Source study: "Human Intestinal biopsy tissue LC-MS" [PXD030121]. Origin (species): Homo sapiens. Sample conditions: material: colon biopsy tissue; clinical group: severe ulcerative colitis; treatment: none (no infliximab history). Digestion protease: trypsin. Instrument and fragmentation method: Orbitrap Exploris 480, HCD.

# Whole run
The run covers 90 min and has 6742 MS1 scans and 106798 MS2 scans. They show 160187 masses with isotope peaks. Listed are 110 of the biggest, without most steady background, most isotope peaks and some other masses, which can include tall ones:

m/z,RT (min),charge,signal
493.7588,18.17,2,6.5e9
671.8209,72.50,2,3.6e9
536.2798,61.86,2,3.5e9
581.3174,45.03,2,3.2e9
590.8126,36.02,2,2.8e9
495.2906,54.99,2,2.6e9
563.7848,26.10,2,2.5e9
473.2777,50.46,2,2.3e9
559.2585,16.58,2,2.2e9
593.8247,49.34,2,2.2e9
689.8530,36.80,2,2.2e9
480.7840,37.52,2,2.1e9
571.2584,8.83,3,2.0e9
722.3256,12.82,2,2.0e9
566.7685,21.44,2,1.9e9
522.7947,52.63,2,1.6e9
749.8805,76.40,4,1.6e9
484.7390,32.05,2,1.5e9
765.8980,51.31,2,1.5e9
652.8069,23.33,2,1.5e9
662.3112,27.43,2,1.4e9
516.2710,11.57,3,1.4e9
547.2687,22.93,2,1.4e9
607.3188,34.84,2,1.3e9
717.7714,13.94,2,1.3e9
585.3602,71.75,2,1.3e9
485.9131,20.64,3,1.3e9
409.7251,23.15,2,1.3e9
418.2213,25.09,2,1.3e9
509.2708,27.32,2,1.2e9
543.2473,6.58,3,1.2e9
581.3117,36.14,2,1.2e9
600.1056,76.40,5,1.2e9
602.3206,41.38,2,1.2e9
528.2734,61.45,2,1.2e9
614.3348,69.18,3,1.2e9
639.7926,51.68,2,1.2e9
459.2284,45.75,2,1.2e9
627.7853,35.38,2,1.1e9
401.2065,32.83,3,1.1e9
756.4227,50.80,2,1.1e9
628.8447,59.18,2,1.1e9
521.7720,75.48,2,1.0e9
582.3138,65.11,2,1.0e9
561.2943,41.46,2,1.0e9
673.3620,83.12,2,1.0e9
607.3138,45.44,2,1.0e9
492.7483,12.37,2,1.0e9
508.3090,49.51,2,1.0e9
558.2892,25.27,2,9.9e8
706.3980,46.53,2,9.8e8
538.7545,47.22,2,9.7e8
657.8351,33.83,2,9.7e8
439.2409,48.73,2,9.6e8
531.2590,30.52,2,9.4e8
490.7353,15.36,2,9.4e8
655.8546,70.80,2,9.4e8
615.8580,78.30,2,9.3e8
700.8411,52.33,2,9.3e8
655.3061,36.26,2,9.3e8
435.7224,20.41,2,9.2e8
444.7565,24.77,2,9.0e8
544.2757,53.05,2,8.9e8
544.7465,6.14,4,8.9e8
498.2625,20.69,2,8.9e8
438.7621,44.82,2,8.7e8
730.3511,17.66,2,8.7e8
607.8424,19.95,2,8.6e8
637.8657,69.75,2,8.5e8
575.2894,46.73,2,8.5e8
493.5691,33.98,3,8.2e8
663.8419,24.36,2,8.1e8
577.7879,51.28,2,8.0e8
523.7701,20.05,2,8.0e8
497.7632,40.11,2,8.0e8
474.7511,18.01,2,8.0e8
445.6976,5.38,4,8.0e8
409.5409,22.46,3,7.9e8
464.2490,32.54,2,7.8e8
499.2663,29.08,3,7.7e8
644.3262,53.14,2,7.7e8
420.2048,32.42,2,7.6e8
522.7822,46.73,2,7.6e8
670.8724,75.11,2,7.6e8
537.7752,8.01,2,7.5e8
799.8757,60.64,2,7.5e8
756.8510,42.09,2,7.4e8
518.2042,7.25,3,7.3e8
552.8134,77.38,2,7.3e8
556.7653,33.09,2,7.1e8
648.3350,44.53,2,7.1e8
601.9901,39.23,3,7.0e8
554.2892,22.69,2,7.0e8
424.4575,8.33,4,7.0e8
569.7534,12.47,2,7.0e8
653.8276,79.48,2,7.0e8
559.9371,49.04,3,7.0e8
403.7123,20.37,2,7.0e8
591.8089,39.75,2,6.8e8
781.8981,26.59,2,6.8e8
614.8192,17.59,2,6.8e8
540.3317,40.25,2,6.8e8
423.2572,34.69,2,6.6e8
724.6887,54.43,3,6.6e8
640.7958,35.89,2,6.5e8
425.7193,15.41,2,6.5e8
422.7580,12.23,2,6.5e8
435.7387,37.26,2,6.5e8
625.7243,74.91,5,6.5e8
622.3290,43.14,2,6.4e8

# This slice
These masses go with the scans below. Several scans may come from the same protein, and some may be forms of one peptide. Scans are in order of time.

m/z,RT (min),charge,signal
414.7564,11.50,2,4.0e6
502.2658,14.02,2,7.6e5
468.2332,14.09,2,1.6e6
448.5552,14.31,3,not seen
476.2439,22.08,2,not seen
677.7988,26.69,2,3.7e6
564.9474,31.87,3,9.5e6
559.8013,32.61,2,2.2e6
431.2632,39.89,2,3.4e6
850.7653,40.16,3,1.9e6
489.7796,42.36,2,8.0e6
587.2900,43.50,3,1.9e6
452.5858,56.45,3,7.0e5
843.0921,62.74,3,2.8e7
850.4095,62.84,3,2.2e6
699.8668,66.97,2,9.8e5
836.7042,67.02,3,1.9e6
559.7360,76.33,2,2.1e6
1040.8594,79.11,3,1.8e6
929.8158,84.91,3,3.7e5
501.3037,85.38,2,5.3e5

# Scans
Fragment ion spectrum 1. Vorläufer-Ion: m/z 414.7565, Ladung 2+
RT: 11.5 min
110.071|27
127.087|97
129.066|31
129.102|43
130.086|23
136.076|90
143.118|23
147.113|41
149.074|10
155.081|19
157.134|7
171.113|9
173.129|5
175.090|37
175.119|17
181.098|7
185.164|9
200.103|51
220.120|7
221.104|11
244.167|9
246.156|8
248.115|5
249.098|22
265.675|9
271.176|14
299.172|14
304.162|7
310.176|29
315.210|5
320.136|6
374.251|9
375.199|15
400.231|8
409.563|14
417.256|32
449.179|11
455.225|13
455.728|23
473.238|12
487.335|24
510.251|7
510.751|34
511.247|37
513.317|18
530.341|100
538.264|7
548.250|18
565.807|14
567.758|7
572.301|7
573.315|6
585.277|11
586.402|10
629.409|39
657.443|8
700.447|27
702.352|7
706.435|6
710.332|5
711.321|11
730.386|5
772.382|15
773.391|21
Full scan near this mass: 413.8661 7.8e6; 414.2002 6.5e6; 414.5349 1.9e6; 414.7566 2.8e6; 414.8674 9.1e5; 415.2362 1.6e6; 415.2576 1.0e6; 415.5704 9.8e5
Annotated peaks: 530.341 y4 | 200.103 b3 | 629.409 y5 | 417.256 y3 | 129.066 b2 | 700.447 y6 | 513.317 y4-17 | 175.119 y1 | 271.176 a4 | 299.172 b4 | 265.675 y4^2+ | 400.231 y3-17 | 246.156 y2 | 315.210 y5^2+
Rank 1: GAAVIK(+43.01)AR (prob. 90%)
From: Malate dehydrogenase, cytoplasmic (MDH1, P40925)

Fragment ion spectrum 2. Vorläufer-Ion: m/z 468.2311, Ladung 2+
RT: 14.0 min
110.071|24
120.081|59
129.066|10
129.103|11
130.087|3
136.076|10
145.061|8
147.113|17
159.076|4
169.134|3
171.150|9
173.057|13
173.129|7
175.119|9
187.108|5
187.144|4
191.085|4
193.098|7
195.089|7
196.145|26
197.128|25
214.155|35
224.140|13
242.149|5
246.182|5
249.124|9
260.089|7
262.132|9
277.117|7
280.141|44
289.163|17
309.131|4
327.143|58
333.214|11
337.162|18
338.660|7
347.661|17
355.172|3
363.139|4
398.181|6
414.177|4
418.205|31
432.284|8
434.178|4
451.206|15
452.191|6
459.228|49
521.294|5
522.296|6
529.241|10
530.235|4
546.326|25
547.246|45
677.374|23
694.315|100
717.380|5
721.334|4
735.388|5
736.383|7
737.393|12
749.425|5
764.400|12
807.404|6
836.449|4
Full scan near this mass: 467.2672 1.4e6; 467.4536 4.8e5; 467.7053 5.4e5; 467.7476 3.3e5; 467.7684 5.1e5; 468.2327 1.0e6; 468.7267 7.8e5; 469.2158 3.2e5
Annotated peaks: 694.315 y5 | 120.081 imm(F) | 459.228 precursor-18^2+ | 547.246 y4 | 214.155 a2 | 418.205 y3 | 289.163 y2 | 347.661 y5^2+ | 224.140 b2-18 | 529.241 y4-18 | 249.124 int. FE-28 | 175.119 y1 | 277.117 int. FE | 338.660 y5-18^2+ | 807.404 y6 | 242.149 b2
Rank 1: QIFEENR (prob. 99%)
From: Transmembrane protein 208 (TMEM208, Q9BTX3)

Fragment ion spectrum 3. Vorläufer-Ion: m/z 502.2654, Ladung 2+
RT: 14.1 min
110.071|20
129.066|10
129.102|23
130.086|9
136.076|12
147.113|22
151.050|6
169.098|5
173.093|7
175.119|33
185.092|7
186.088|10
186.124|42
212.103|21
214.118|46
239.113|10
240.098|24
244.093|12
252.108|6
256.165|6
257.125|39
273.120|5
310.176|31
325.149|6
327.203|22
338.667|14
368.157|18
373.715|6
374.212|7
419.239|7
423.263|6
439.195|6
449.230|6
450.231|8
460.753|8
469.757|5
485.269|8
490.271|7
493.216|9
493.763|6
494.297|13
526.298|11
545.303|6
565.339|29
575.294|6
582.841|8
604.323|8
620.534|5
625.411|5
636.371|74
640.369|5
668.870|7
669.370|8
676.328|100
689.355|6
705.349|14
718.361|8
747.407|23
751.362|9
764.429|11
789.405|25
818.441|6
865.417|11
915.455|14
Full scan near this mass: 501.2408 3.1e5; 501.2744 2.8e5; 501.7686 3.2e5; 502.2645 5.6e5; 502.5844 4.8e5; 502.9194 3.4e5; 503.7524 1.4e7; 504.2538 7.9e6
Annotated peaks: 636.371 y6 | 214.118 int. AAA | 257.125 b3 | 310.176 y2 | 565.339 y5 | 240.098 b3-17 | 747.407 y7 | 129.102 y1-18 | 327.203 int. AAAL | 147.113 y1 | 368.157 b4 | 915.455 y9-17 | 494.297 y4 | 136.076 imm(Y) | 186.088 b2 | 239.113 b3-18 | 130.086 y1-17 | 374.212 y7^2+ | 439.195 b5 | 818.441 y8 | 256.165 int. AAL | 423.263 y3 | 325.149 int. AQ(-17.03)AA
Rank 1: ANAQ(-17.03)AAALYK (prob. 70%); else anything else (prob. 30%)
From: Macrophage-capping protein (CAPG, P40121), if the peptide is right

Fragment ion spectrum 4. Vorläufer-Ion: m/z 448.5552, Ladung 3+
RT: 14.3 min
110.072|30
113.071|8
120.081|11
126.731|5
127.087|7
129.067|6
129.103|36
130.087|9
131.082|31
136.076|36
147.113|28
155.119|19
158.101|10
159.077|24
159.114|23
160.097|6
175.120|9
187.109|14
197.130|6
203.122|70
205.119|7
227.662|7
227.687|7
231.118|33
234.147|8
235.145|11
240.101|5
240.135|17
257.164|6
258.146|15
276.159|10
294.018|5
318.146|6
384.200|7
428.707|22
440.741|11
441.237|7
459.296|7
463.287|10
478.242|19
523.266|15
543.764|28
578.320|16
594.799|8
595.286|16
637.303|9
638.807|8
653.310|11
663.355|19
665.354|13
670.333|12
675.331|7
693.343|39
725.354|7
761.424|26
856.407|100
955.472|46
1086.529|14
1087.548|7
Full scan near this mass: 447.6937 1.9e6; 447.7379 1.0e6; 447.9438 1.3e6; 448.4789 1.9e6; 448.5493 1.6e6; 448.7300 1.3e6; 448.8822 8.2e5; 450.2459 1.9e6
Annotated peaks: 856.407 y7 | 203.122 int. VM-28 | 955.472 y8 | 693.343 y6 | 136.076 imm(Y) | 129.103 y1-18 | 231.118 int. VM | 131.082 a2 | 147.113 y1 | 543.764 y9^2+ | 159.077 b2 | 159.114 int. SV-28 | 428.707 y7^2+ | 478.242 y8^2+ | 240.135 b3-18 | 578.320 y5 | 258.146 b3 | 1086.529 y9 | 187.109 int. SV | 463.287 y4 | 130.087 y1-17 | 675.331 y6-18
Rank 1: ASVMVYDDTSKK (prob. 99%)
From: Ena/VASP-like protein (EVL, Q9UI08)

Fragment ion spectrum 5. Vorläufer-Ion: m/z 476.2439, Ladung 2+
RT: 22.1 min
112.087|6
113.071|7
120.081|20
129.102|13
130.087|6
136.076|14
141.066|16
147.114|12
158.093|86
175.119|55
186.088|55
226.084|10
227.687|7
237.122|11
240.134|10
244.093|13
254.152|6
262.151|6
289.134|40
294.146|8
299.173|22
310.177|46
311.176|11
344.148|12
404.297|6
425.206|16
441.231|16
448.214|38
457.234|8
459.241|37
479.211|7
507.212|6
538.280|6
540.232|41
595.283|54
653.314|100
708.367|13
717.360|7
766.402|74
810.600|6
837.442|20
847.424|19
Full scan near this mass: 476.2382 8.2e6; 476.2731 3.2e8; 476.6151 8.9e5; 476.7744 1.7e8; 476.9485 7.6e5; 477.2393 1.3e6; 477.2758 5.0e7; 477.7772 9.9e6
Annotated peaks: 653.314 y5 | 158.093 a2 | 766.402 y6 | 186.088 b2 | 310.177 y2 | 540.232 y4 | 299.173 b3 | 837.442 y7 | 425.206 y3 | 136.076 imm(Y) | 129.102 y1-18 | 147.114 y1 | 344.148 int. IDD | 457.234 int. IIDD | 507.212 int. IDDY | 130.087 y1-17
Rank 1: NAIIDDYK (prob. 99%)
From: MAP kinase-activated protein kinase 2 (MAPKAPK2, P49137)

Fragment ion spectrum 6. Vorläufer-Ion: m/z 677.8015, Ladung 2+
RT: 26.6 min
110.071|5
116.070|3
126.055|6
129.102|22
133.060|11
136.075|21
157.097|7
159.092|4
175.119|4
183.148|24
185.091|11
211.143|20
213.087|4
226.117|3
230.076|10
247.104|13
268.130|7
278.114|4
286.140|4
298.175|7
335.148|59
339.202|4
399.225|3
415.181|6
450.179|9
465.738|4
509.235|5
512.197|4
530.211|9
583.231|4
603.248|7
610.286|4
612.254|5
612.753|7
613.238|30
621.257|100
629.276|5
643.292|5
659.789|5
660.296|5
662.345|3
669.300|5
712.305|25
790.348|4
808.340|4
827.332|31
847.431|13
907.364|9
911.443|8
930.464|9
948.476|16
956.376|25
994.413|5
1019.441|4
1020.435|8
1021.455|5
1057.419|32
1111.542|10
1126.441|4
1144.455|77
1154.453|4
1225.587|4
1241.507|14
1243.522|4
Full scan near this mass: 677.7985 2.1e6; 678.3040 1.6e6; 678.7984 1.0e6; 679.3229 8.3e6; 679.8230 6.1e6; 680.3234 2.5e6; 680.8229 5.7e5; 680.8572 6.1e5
Annotated peaks: 621.257 y10^2+ | 1144.455 y9 | 335.148 y2 | 1057.419 y8 | 827.332 y6 | 613.238 y4 | 956.376 y7 | 712.305 y5 | 183.148 a2 | 136.075 imm(Y) | 211.143 b2 | 1241.507 y10 | 185.091 int. PS | 530.211 int. PSTED | 450.179 y3 | 612.753 y10-18^2+ iso1 | 268.130 int. PST-18 | 298.175 b3 | 157.097 int. PS-28 | 415.181 int. PSTE | 612.254 y10-18^2+ | 643.292 b6 | 629.276 int. PSTEDV | 286.140 int. PST | 175.119 y1 | 1126.441 y9-18 | 399.225 b4
Rank 1: LPSTEDVYDC(+57.02)R (prob. 99%)
From: HLA class II histocompatibility antigen, DR alpha chain (HLA-DRA, P01903)

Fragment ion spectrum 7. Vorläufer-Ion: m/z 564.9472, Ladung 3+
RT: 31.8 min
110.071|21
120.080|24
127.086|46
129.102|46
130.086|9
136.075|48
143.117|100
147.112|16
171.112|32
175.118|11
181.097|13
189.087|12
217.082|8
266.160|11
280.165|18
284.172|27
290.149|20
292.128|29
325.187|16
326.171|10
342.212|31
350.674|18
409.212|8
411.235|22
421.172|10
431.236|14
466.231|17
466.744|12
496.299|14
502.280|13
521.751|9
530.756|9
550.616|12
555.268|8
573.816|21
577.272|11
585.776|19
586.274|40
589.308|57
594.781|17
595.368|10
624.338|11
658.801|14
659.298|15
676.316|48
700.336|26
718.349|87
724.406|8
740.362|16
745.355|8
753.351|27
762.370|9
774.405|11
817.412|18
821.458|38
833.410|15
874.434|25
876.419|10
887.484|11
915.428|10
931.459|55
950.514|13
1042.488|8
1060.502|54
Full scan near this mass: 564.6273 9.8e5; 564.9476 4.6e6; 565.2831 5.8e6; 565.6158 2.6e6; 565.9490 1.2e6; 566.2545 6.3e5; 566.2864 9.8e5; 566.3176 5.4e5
Annotated peaks: 143.117 a2 | 718.349 y6 | 589.308 y5 | 931.459 y9 | 1060.502 y10 | 676.316 y12^2+ | 136.075 imm(Y) | 129.102 y1-18 | 586.274 y11-17^2+ | 171.112 b2 | 342.212 b3 | 292.128 int. YQ | 284.172 y2 | 753.351 y13-17^2+ | 700.336 y6-18 | 874.434 y8 | 120.080 imm(F) | 110.071 imm(H) | 585.776 y11-18^2+ | 350.674 y6-18^2+ | 817.412 y7 | 466.231 y9^2+ | 594.781 y11^2+ | 325.187 b3-17 | 147.112 y1 | 431.236 y3 | 502.280 y4 | 189.087 int. ES-28 | 266.160 y2-18 | 876.419 b8 | 421.172 int. YQE | 521.751 y10-18^2+ | 530.756 y10^2+ | 762.370 b6 | 130.086 y1-17 | 1042.488 y10-18 | 745.355 b6-17 | 217.082 int. ES | 409.212 y7^2+
Rank 1: GLK(+43.01)YQEGGVESAFHK (prob. 75%); else (+43.01)-GLKYQEGGVESAFHK (prob. 15%)
From: Macrophage-capping protein (CAPG, P40121)

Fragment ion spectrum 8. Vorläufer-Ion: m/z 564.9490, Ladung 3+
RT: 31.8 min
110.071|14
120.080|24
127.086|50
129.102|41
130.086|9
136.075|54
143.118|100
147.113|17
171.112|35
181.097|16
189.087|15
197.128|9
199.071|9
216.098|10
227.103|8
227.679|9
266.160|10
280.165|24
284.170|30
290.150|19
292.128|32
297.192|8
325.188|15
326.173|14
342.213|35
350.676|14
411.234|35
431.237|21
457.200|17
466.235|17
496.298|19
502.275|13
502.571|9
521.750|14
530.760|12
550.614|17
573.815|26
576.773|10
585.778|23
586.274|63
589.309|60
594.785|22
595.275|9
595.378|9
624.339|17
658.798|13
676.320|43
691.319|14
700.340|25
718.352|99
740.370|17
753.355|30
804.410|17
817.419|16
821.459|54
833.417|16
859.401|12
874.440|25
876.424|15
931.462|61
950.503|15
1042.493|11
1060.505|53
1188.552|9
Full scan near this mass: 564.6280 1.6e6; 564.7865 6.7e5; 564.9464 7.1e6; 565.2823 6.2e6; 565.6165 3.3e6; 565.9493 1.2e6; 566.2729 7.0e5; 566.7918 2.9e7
Annotated peaks: 143.118 a2 | 718.352 y6 | 586.274 y11-17^2+ | 931.462 y9 | 589.309 y5 | 136.075 imm(Y) | 1060.505 y10 | 676.320 y12^2+ | 129.102 y1-18 | 342.213 b3 | 171.112 b2 | 292.128 int. YQ | 753.355 y13-17^2+ | 284.170 y2 | 700.340 y6-18 | 874.440 y8 | 120.080 imm(F) | 585.778 y11-18^2+ | 594.785 y11^2+ | 431.237 y3 | 147.113 y1 | 466.235 y9^2+ | 817.419 y7 | 325.188 b3-17 | 876.424 b8 | 110.071 imm(H) | 350.676 y6-18^2+ | 521.750 y10-18^2+ | 502.275 y4 | 530.760 y10^2+ | 859.401 b8-17 | 1042.493 y10-18 | 266.160 y2-18 | 130.086 y1-17 | 1188.552 y11
Rank 1: GLK(+43.01)YQEGGVESAFHK (prob. 80%); else (+43.01)-GLKYQEGGVESAFHK (prob. 5%)
From: Macrophage-capping protein (CAPG, P40121)

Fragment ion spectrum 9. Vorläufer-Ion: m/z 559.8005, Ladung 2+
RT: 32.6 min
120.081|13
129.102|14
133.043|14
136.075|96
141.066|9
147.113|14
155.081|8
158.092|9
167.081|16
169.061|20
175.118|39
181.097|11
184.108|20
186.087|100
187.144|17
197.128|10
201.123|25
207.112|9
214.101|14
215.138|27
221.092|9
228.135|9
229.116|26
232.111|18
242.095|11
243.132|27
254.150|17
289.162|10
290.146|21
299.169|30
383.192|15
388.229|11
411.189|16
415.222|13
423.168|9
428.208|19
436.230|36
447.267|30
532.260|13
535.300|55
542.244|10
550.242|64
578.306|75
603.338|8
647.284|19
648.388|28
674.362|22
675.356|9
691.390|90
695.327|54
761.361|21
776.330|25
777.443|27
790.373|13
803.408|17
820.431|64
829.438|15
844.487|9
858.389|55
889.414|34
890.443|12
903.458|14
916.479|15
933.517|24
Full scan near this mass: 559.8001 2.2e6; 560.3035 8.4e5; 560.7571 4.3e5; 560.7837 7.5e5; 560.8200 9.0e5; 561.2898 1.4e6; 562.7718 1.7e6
Annotated peaks: 186.087 b2 | 691.390 y5 | 578.306 y4 | 820.431 y6 | 175.118 y1 | 447.267 y3 | 299.169 b3 | 933.517 y7 | 674.362 y5-17 | 169.061 b2-17 | 428.208 b4 | 803.408 y6-17 | 411.189 b4-17 | 158.092 a2
Rank 1: ANLEIMTK(+43.01)R (prob. 90%)
From: HLA class II histocompatibility antigen, DR alpha chain (HLA-DRA, P01903)

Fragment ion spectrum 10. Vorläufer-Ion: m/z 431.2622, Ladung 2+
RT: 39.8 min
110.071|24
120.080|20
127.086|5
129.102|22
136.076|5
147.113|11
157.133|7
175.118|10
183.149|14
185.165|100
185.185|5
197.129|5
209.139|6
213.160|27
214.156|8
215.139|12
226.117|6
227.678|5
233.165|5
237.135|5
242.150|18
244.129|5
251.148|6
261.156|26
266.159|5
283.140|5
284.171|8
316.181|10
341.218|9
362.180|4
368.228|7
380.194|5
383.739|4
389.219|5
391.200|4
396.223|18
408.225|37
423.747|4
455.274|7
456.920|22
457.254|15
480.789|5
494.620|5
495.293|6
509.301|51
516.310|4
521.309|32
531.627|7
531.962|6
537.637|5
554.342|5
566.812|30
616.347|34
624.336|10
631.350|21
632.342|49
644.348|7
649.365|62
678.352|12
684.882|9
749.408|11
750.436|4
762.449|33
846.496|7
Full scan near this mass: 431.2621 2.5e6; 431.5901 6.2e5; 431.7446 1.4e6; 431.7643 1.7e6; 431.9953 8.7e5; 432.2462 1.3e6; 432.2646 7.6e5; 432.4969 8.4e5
Annotated peaks: 185.165 a2 | 649.365 y5 | 632.342 y5-17 | 408.225 y3 | 762.449 y6 | 521.309 y4 | 213.160 b2 | 261.156 y2 | 129.102 y1-18 | 120.080 imm(F) | 242.150 int. LQ | 147.113 y1 | 341.218 b3 | 214.156 int. LQ-28 | 389.219 int. QIF | 244.129 y2-17 | 391.200 y3-17
Rank 1: VLQIFNK (prob. 99%)
From: MAP kinase-activated protein kinase 2 (MAPKAPK2, P49137)

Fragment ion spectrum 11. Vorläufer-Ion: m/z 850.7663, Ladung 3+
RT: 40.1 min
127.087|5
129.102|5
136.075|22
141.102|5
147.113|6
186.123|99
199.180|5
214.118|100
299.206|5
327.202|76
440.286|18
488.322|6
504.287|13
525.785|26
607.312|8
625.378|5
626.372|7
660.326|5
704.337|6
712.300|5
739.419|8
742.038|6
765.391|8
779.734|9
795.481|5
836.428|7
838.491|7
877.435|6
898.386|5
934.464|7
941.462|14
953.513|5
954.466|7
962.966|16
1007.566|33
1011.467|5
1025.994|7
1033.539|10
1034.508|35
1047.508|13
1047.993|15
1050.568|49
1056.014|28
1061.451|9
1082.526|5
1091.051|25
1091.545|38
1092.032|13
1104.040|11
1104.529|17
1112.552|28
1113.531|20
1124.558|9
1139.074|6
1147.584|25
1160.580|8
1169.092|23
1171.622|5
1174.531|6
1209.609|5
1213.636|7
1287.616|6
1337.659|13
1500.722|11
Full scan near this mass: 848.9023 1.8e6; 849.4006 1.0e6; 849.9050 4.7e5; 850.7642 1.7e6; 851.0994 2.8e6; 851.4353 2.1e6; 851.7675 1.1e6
Annotated peaks: 214.118 b2 | 186.123 a2 | 327.202 b3 | 1050.568 y9 | 1112.552 y19^2+ | 1056.014 y18^2+ | 525.785 y9^2+ | 1169.092 y20^2+ | 136.075 imm(Y) | 440.286 b4 | 962.966 y17^2+ | 1047.508 y18-17^2+ | 1337.659 b12 | 1500.722 b13 | 1104.040 y19-17^2+ | 1033.539 y9-17 | 779.734 y20^3+ | 1160.580 y20-17^2+ | 607.312 y10^2+ | 765.391 y13^2+ | 739.419 y6 | 934.464 y16^2+ | 1213.636 y10 | 838.491 y7 | 954.466 b17-18^2+ | 626.372 b5 | 877.435 y15^2+ | 742.038 y19^3+ | 488.322 y4 | 147.113 y1 | 1209.609 b11 | 953.513 y8 | 129.102 y1-18 | 299.206 a3 | 660.326 b12-18^2+ | 625.378 y5
Rank 1: NVIIWGNHSSTQYPDVNHAK(+43.01)VK (prob. 85%); else anything else (prob. 15%)
From: Malate dehydrogenase, cytoplasmic (MDH1, P40925)

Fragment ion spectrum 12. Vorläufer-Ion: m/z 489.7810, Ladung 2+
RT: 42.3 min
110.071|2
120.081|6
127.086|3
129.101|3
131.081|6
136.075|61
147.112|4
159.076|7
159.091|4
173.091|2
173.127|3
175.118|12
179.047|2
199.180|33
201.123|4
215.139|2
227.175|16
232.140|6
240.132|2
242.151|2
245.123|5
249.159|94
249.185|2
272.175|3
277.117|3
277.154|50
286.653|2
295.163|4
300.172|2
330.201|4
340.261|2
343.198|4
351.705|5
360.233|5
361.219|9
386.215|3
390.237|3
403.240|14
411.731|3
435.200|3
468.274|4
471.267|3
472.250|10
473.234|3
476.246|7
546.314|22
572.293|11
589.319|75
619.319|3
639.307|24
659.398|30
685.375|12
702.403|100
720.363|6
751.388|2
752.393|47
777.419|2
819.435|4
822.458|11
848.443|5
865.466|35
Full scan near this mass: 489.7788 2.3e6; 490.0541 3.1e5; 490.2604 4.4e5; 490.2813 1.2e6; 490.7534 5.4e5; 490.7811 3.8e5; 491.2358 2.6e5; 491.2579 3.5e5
Annotated peaks: 702.403 y5 | 249.159 a2 | 589.319 y4 | 136.075 imm(Y) | 277.154 b2 | 865.466 y6 | 403.240 y3 | 175.118 y1 | 685.375 y5-17 | 572.293 y4-17 | 232.140 y2 | 351.705 y5^2+ | 848.443 y6-17 | 295.163 y4^2+ | 159.091 imm(W) | 386.215 y3-17 | 390.237 b3 | 272.175 int. IW-28 | 471.267 int. IWK(+43.01) | 300.172 int. IW | 286.653 y4-17^2+
Rank 1: IYIWK(+43.01)GR (prob. 90%)
From: Macrophage-capping protein (CAPG, P40121)

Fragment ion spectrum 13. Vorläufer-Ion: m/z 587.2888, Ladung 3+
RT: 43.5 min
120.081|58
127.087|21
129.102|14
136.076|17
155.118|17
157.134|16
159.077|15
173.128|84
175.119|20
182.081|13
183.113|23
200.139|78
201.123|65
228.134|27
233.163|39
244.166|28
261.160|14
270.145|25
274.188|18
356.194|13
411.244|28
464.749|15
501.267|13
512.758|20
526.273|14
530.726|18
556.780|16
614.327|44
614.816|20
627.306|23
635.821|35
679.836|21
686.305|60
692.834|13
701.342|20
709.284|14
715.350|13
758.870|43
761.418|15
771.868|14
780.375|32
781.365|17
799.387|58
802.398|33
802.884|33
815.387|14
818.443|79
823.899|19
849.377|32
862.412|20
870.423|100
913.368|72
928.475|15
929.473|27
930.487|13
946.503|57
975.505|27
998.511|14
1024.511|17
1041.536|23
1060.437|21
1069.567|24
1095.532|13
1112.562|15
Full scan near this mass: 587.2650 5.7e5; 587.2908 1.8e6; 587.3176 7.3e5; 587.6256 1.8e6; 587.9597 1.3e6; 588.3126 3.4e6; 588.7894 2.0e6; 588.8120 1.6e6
Annotated peaks: 870.423 y7 | 173.128 a2 | 201.123 b2 | 686.305 y5 | 799.387 y6 | 635.821 y11^2+ | 780.375 y14^2+ | 411.244 y3 | 270.145 b3-18 | 627.306 y11-17^2+ | 1041.536 y8 | 183.113 b2-18 | 175.119 y1 | 701.342 y12^2+ | 512.758 y8-17^2+ | 823.899 y15^2+ | 274.188 y2 | 1024.511 y8-17 | 556.780 y9^2+ | 159.077 int. SA | 1112.562 y9 | 815.387 y15-17^2+ | 771.868 y14-17^2+ | 526.273 y4 | 1095.532 y9-17 | 692.834 y12-17^2+
Rank 1: LSSAMSAAK(+43.01)AIC(+57.02)DHVR (prob. 90%)
From: Malate dehydrogenase, cytoplasmic (MDH1, P40925)

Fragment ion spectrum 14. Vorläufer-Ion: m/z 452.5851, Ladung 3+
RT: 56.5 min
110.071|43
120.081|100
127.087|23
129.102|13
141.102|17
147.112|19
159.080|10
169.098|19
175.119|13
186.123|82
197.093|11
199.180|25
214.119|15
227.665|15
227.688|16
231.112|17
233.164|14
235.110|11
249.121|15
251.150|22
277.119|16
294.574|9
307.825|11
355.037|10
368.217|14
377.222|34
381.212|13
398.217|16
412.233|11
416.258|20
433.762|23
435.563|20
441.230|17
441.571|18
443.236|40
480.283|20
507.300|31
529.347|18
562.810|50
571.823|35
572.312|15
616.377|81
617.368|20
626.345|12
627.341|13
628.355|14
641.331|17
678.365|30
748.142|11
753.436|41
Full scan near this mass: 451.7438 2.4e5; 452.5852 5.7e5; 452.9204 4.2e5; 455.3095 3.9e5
Annotated peaks: 120.081 imm(F) | 186.123 a2 | 616.377 y5 | 562.810 y9-18^2+ | 110.071 imm(H) | 753.436 y6 | 571.823 y9^2+ | 377.222 y6^2+ | 507.300 y8^2+ | 433.762 y7^2+ | 251.150 int. IH | 416.258 y3 | 529.347 y4 | 277.119 int. EF | 398.217 int. FIH | 249.121 int. EF-28 | 214.119 b2 | 368.217 y6-18^2+ | 175.119 y1 | 197.093 b2-17
Rank 1: NVEFIHSLLQR (prob. 99%)
From: Protein DOP1B (DOP1B, Q9Y3R5)

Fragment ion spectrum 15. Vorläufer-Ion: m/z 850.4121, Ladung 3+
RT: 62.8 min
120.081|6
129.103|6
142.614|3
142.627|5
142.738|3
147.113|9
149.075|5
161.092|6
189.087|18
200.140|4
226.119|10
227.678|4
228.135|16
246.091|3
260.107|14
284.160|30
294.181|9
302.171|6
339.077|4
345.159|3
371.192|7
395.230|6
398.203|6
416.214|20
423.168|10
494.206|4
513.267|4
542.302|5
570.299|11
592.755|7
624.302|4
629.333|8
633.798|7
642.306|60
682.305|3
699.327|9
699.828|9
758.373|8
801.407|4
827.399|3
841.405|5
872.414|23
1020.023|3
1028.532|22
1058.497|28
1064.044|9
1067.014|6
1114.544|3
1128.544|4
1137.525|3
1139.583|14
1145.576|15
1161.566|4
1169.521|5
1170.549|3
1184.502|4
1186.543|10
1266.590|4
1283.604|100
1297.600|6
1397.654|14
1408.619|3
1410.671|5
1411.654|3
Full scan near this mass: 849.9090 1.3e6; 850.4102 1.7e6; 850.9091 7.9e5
Annotated peaks: 1028.532 y18^2+ | 1145.576 y20^2+ | 1139.583 y10 | 260.107 b2 | 570.299 y10^2+ | 423.168 b3 | 1064.044 y19^2+ | 147.113 y1 | 294.181 y2 | 1297.600 b11 | 129.103 y1-18 | 120.081 imm(F) | 1410.671 b12 | 1128.544 b20^2+ | 1184.502 b10 | 494.206 b4 | 1020.023 y18-17^2+
Rank 1: MQYAPNTQVEILPQGHESPIFK, carrying a sodium ion in place of a proton (+21.982 Da) at an undetermined site (prob. 40%); else anything else (prob. 60%)
From: Macrophage-capping protein (CAPG, P40121), if the peptide is right

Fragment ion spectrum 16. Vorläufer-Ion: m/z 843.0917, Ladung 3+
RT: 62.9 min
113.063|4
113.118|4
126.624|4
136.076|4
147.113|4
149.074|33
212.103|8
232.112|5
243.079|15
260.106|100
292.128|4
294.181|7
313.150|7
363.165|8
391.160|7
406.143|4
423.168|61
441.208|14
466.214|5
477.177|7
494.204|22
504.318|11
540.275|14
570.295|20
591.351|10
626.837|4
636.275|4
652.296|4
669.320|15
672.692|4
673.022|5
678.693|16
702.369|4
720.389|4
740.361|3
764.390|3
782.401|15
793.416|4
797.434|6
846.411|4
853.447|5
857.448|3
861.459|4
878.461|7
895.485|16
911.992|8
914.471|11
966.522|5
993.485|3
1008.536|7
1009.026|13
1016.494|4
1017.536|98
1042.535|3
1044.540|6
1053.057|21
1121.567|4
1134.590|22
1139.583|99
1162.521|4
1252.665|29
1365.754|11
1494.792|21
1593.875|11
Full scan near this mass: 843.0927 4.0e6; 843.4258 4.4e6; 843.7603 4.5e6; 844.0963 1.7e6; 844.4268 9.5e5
Annotated peaks: 260.106 b2 | 1139.583 y10 | 1017.536 y18^2+ | 423.168 b3 | 1252.665 y11 | 494.204 b4 | 1134.590 y20^2+ | 1053.057 y19^2+ | 1494.792 y13 | 570.295 y10^2+ | 669.320 int. PNTQVE | 243.079 b2-17 | 540.275 int. PNTQV | 441.208 int. PNTQ | 1009.026 y18-17^2+ | 1365.754 y12 | 504.318 y4 | 1593.875 y14 | 914.471 y8 | 591.351 y5 | 911.992 y16^2+ | 363.165 int. QYA | 212.103 int. PN | 294.181 y2 | 1008.536 y18-18^2+ | 477.177 b4-17 | 313.150 int. PNT | 797.434 y14^2+ | 1044.540 y19-17^2+ | 466.214 a4 | 232.112 a2 | 636.275 int. PQGHES | 861.459 y15^2+ | 136.076 imm(Y) | 1121.567 y10-18 | 147.113 y1 | 626.837 y11^2+ | 720.389 y6 | 406.143 b3-17 | 292.128 int. QY | 1162.521 b10 | 702.369 y19^3+ | 857.448 y7 | 1042.535 y9
Rank 1: MQYAPNTQVEILPQGHESPIFK (prob. 99%)
From: Macrophage-capping protein (CAPG, P40121)

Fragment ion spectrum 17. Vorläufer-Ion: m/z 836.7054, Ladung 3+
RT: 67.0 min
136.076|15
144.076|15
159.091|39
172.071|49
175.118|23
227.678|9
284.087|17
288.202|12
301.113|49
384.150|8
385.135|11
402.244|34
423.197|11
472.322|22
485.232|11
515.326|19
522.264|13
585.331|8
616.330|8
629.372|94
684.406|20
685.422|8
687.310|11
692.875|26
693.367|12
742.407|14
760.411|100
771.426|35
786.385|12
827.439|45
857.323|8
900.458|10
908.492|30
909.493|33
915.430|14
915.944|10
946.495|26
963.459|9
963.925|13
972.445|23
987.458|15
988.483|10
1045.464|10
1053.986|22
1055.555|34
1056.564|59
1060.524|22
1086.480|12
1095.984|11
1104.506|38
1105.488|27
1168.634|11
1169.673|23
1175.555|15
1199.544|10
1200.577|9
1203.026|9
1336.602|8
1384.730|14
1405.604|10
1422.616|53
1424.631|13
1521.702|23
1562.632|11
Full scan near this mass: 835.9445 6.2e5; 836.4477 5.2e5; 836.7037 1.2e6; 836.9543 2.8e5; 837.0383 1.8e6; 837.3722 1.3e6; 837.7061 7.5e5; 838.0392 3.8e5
Annotated peaks: 760.411 y6 | 629.372 y5 | 1422.616 y11 | 301.113 b3 | 172.071 b2 | 159.091 imm(W) | 1104.506 y18^2+ | 402.244 y3 | 946.495 y7 | 175.118 y1 | 1521.702 y12 | 972.445 y16^2+ | 1053.986 y17^2+ | 1060.524 y8 | 515.326 y4 | 284.087 b3-17 | 1175.555 y9 | 136.076 imm(Y) | 144.076 a2 | 522.264 y8-17^2+ | 963.925 y16-17^2+ | 1086.480 b10 | 288.202 y2 | 1095.984 y18-17^2+ | 423.197 int. N(+0.98)GHL | 385.135 b4-17 | 1562.632 b14 | 1045.464 y17-17^2+ | 1405.604 y11-17 | 384.150 b4-18
Rank 1: NGETYN(+0.98)GHLVSC(+57.02)DNWMNINLR (prob. 75%); else anything else (prob. 25%)
From: U6 snRNA-associated Sm-like protein LSm4 (LSM4, Q9Y4Z0), if the peptide is right

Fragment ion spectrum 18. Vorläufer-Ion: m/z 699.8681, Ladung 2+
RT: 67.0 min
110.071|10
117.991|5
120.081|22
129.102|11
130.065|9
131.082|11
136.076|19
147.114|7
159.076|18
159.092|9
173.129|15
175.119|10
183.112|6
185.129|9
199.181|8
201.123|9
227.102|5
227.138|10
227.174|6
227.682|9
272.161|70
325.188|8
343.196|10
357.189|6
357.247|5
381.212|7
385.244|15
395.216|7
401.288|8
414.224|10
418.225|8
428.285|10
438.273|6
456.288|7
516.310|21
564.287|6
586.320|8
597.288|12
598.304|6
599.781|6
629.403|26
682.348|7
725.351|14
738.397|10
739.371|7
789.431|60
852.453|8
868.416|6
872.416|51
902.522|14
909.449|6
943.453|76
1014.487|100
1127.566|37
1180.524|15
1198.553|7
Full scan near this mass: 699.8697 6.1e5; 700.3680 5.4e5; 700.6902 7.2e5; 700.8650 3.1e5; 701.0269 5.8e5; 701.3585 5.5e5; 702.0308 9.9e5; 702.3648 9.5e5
Annotated peaks: 1014.487 y9 | 943.453 y8 | 272.161 b3 | 872.416 y7 | 1127.566 y10 | 120.081 imm(F) | 159.076 b2 | 385.244 b4 | 725.351 y6 | 597.288 y5 | 131.082 a2 | 129.102 y1-18 | 428.285 a5 | 185.129 int. AL | 199.181 int. LL-28 | 381.212 y3 | 456.288 b5 | 147.114 y1 | 564.287 y10^2+ | 227.174 int. LL | 438.273 b5-18 | 357.247 a4
Rank 1: SALLAAFQSESFK (prob. 99%)
From: Protein DOP1B (DOP1B, Q9Y3R5)

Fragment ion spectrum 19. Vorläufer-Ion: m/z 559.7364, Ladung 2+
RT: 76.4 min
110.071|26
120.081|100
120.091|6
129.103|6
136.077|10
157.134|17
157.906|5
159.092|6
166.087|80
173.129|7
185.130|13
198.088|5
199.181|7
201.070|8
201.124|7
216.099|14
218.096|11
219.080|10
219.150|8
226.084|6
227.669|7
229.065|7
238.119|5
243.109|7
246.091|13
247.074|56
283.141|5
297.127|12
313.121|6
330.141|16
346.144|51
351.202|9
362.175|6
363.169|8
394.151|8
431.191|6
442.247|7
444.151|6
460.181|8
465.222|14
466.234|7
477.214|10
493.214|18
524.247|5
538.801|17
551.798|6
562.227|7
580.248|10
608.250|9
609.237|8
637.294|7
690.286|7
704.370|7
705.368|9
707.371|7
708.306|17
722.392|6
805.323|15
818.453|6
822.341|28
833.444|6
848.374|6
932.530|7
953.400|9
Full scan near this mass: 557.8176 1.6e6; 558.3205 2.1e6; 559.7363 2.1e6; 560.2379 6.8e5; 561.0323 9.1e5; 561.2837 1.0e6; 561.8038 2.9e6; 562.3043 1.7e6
Annotated peaks: 120.081 imm(F) | 166.087 y1 | 247.074 b2 | 346.144 b3 | 822.341 b7 | 493.214 b4 | 708.306 b6 | 330.141 int. SQN | 805.323 b7-17 | 216.099 int. SQ | 246.091 int. NM | 297.127 y2 | 218.096 int. NM-28 | 477.214 int. FSQN | 219.080 a2 | 580.248 b5 | 608.250 y5-18 | 953.400 b8 | 609.237 y5-17 | 394.151 y3-17 | 363.169 int. FSQ | 690.286 b6-18 | 229.065 b2-18 | 243.109 int. QN | 562.227 b5-18 | 198.088 int. SQ-18
Rank 1: MDVFSQNMF (prob. 99%)
From: Complement C1r subcomponent (C1R, P00736)

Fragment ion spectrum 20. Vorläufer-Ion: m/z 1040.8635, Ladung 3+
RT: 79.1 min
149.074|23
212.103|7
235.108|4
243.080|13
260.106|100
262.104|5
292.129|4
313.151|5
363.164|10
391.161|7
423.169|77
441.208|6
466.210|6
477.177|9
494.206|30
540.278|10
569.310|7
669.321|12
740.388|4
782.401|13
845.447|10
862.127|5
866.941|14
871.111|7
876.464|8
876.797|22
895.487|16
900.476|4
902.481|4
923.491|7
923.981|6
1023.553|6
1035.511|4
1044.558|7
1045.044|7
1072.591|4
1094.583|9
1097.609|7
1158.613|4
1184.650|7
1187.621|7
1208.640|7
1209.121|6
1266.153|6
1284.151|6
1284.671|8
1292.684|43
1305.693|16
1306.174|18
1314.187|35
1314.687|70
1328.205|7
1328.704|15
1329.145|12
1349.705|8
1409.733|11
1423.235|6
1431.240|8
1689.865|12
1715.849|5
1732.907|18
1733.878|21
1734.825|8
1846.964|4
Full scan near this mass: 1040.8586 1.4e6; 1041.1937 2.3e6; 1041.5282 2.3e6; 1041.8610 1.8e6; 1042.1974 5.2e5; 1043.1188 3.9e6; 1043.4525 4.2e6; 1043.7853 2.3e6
Annotated peaks: 260.106 b2 | 423.169 b3 | 1314.687 y22^2+ iso1 | 1314.187 y22^2+ | 494.206 b4 | 1732.907 y14 | 1305.693 y22-17^2+ | 866.941 y14^2+ | 243.080 b2-17 | 669.321 int. PNTQVE | 363.164 int. QYA | 540.278 int. PNTQV | 477.177 b4-17 | 1431.240 y24^2+ | 1349.705 y23^2+ | 1184.650 y9 | 569.310 y4 | 1044.558 y17^2+ | 1097.609 y8 | 923.491 y15^2+ | 212.103 int. PN | 1208.640 y20^2+ | 441.208 int. PNTQ | 466.210 a4 | 313.151 int. PNT | 1715.849 y14-17 | 292.129 int. QY | 235.108 int. YA
Rank 1: MQYAPNTQVEILPQGHESPIFK(+43.01)QFFK (prob. 30%); else anything else (prob. 70%)
From: Macrophage-capping protein (CAPG, P40121), if the peptide is right

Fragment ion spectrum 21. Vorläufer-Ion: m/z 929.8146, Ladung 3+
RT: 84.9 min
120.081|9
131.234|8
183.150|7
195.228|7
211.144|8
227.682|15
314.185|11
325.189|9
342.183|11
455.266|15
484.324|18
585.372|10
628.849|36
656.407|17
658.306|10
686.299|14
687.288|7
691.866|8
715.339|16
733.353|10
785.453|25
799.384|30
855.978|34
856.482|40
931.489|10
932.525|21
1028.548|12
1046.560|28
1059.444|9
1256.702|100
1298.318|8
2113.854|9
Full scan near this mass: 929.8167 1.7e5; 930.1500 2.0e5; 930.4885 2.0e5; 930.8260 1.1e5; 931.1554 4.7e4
Annotated peaks: 1256.702 y11 | 856.482 y15^2+ iso1 | 628.849 y11^2+ | 855.978 y15^2+ | 1046.560 y9 | 785.453 y7 | 932.525 y8 | 484.324 y4 | 656.407 y6 | 715.339 b7-18 | 455.266 int. PPFI | 686.299 int. PSC(+57.02)PPF | 1028.548 y9-18 | 342.183 int. PPF | 585.372 y5 | 733.353 b7 | 325.189 int. PLN | 120.081 imm(F) | 1059.444 b10-18 | 211.144 int. LP | 183.150 int. LP-28
Rank 1: SATLC(+57.02)SLPSC(+57.02)PPFIPLNFEATPIVR (prob. 90%)
From: Elongation factor-like GTPase 1 (EFL1, Q7Z2Z2)

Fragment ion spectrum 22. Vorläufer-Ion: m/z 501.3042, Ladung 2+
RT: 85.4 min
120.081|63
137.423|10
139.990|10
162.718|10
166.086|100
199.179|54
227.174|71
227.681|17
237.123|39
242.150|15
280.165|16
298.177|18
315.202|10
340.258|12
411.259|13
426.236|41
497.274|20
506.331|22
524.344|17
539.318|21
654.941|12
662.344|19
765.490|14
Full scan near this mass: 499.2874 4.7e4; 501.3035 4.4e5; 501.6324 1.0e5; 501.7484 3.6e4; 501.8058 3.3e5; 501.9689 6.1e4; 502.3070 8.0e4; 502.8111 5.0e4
Annotated peaks: 166.086 y1 | 227.174 b2 | 120.081 imm(F) | 199.179 a2 | 426.236 int. PSLQ | 237.123 y2 | 506.331 b5-18 | 497.274 int. PSLQA | 662.344 y6 | 298.177 int. LPS | 524.344 b5 | 280.165 int. LPS-18 | 242.150 int. LQ | 765.490 b7 | 411.259 int. LLPS | 340.258 b3
Rank 1: LLLPSLQAF (prob. 99%)
From: Protein DOP1B (DOP1B, Q9Y3R5)

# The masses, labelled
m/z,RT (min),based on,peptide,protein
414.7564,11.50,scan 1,GAAVIK(+43.01)AR,MDH1
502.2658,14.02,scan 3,ANAQ(-17.03)AAALYK (uncertain),"CAPG, if the peptide is right"
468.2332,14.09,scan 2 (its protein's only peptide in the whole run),QIFEENR,TMEM208 (rests on one peptide)
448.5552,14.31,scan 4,ASVMVYDDTSKK,EVL
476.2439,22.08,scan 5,NAIIDDYK,MAPKAPK2
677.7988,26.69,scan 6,LPSTEDVYDC(+57.02)R,HLA-DRA
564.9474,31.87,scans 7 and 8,GLK(+43.01)YQEGGVESAFHK (site uncertain),CAPG
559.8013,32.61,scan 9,ANLEIMTK(+43.01)R,HLA-DRA
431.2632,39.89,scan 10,VLQIFNK,MAPKAPK2
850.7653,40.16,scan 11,NVIIWGNHSSTQYPDVNHAK(+43.01)VK,MDH1
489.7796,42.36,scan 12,IYIWK(+43.01)GR,CAPG
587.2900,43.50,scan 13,LSSAMSAAK(+43.01)AIC(+57.02)DHVR,MDH1
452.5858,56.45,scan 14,NVEFIHSLLQR,DOP1B
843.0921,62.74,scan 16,MQYAPNTQVEILPQGHESPIFK,CAPG
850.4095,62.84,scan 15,MQYAPNTQVEILPQGHESPIFK with a sodium ion in place of a proton (+21.982 Da); the site is not settled (only a guess),"CAPG, if the peptide is right"
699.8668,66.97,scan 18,SALLAAFQSESFK,DOP1B
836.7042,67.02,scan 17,NGETYN(+0.98)GHLVSC(+57.02)DNWMNINLR (uncertain),"LSM4, if the peptide is right"
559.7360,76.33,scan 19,MDVFSQNMF,C1R
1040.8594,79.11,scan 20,MQYAPNTQVEILPQGHESPIFK(+43.01)QFFK (only a guess),"CAPG, if the peptide is right"
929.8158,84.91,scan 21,SATLC(+57.02)SLPSC(+57.02)PPFIPLNFEATPIVR,EFL1
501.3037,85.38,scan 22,LLLPSLQAF,DOP1B

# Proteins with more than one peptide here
- Scans 1, 11 and 13: 3 peptides of Malate dehydrogenase, cytoplasmic (MDH1, P40925). These scans cover residues 180-201, 231-238 and 240-255 of its 334 residues.
- Scans 5 and 10: 2 peptides of MAP kinase-activated protein kinase 2 (MAPKAPK2, P49137). These scans cover residues 57-64 and 78-84 of its 400 residues.
- Scans 6 and 9: 2 peptides of HLA class II histocompatibility antigen, DR alpha chain (HLA-DRA, P01903). These scans cover residues 93-101 and 179-189 of its 254 residues.
- Scans 7, 8, 12 and 16: 3 peptides of Macrophage-capping protein (CAPG, P40121). These scans cover residues 113-127, 293-299 and 320-341 of its 348 residues. Scans 3, 15 and 20 may belong here too.
- Scans 14, 18 and 22: 3 peptides of Protein DOP1B (DOP1B, Q9Y3R5). These scans cover residues 139-147, 1159-1171 and 1370-1380 of its 2298 residues.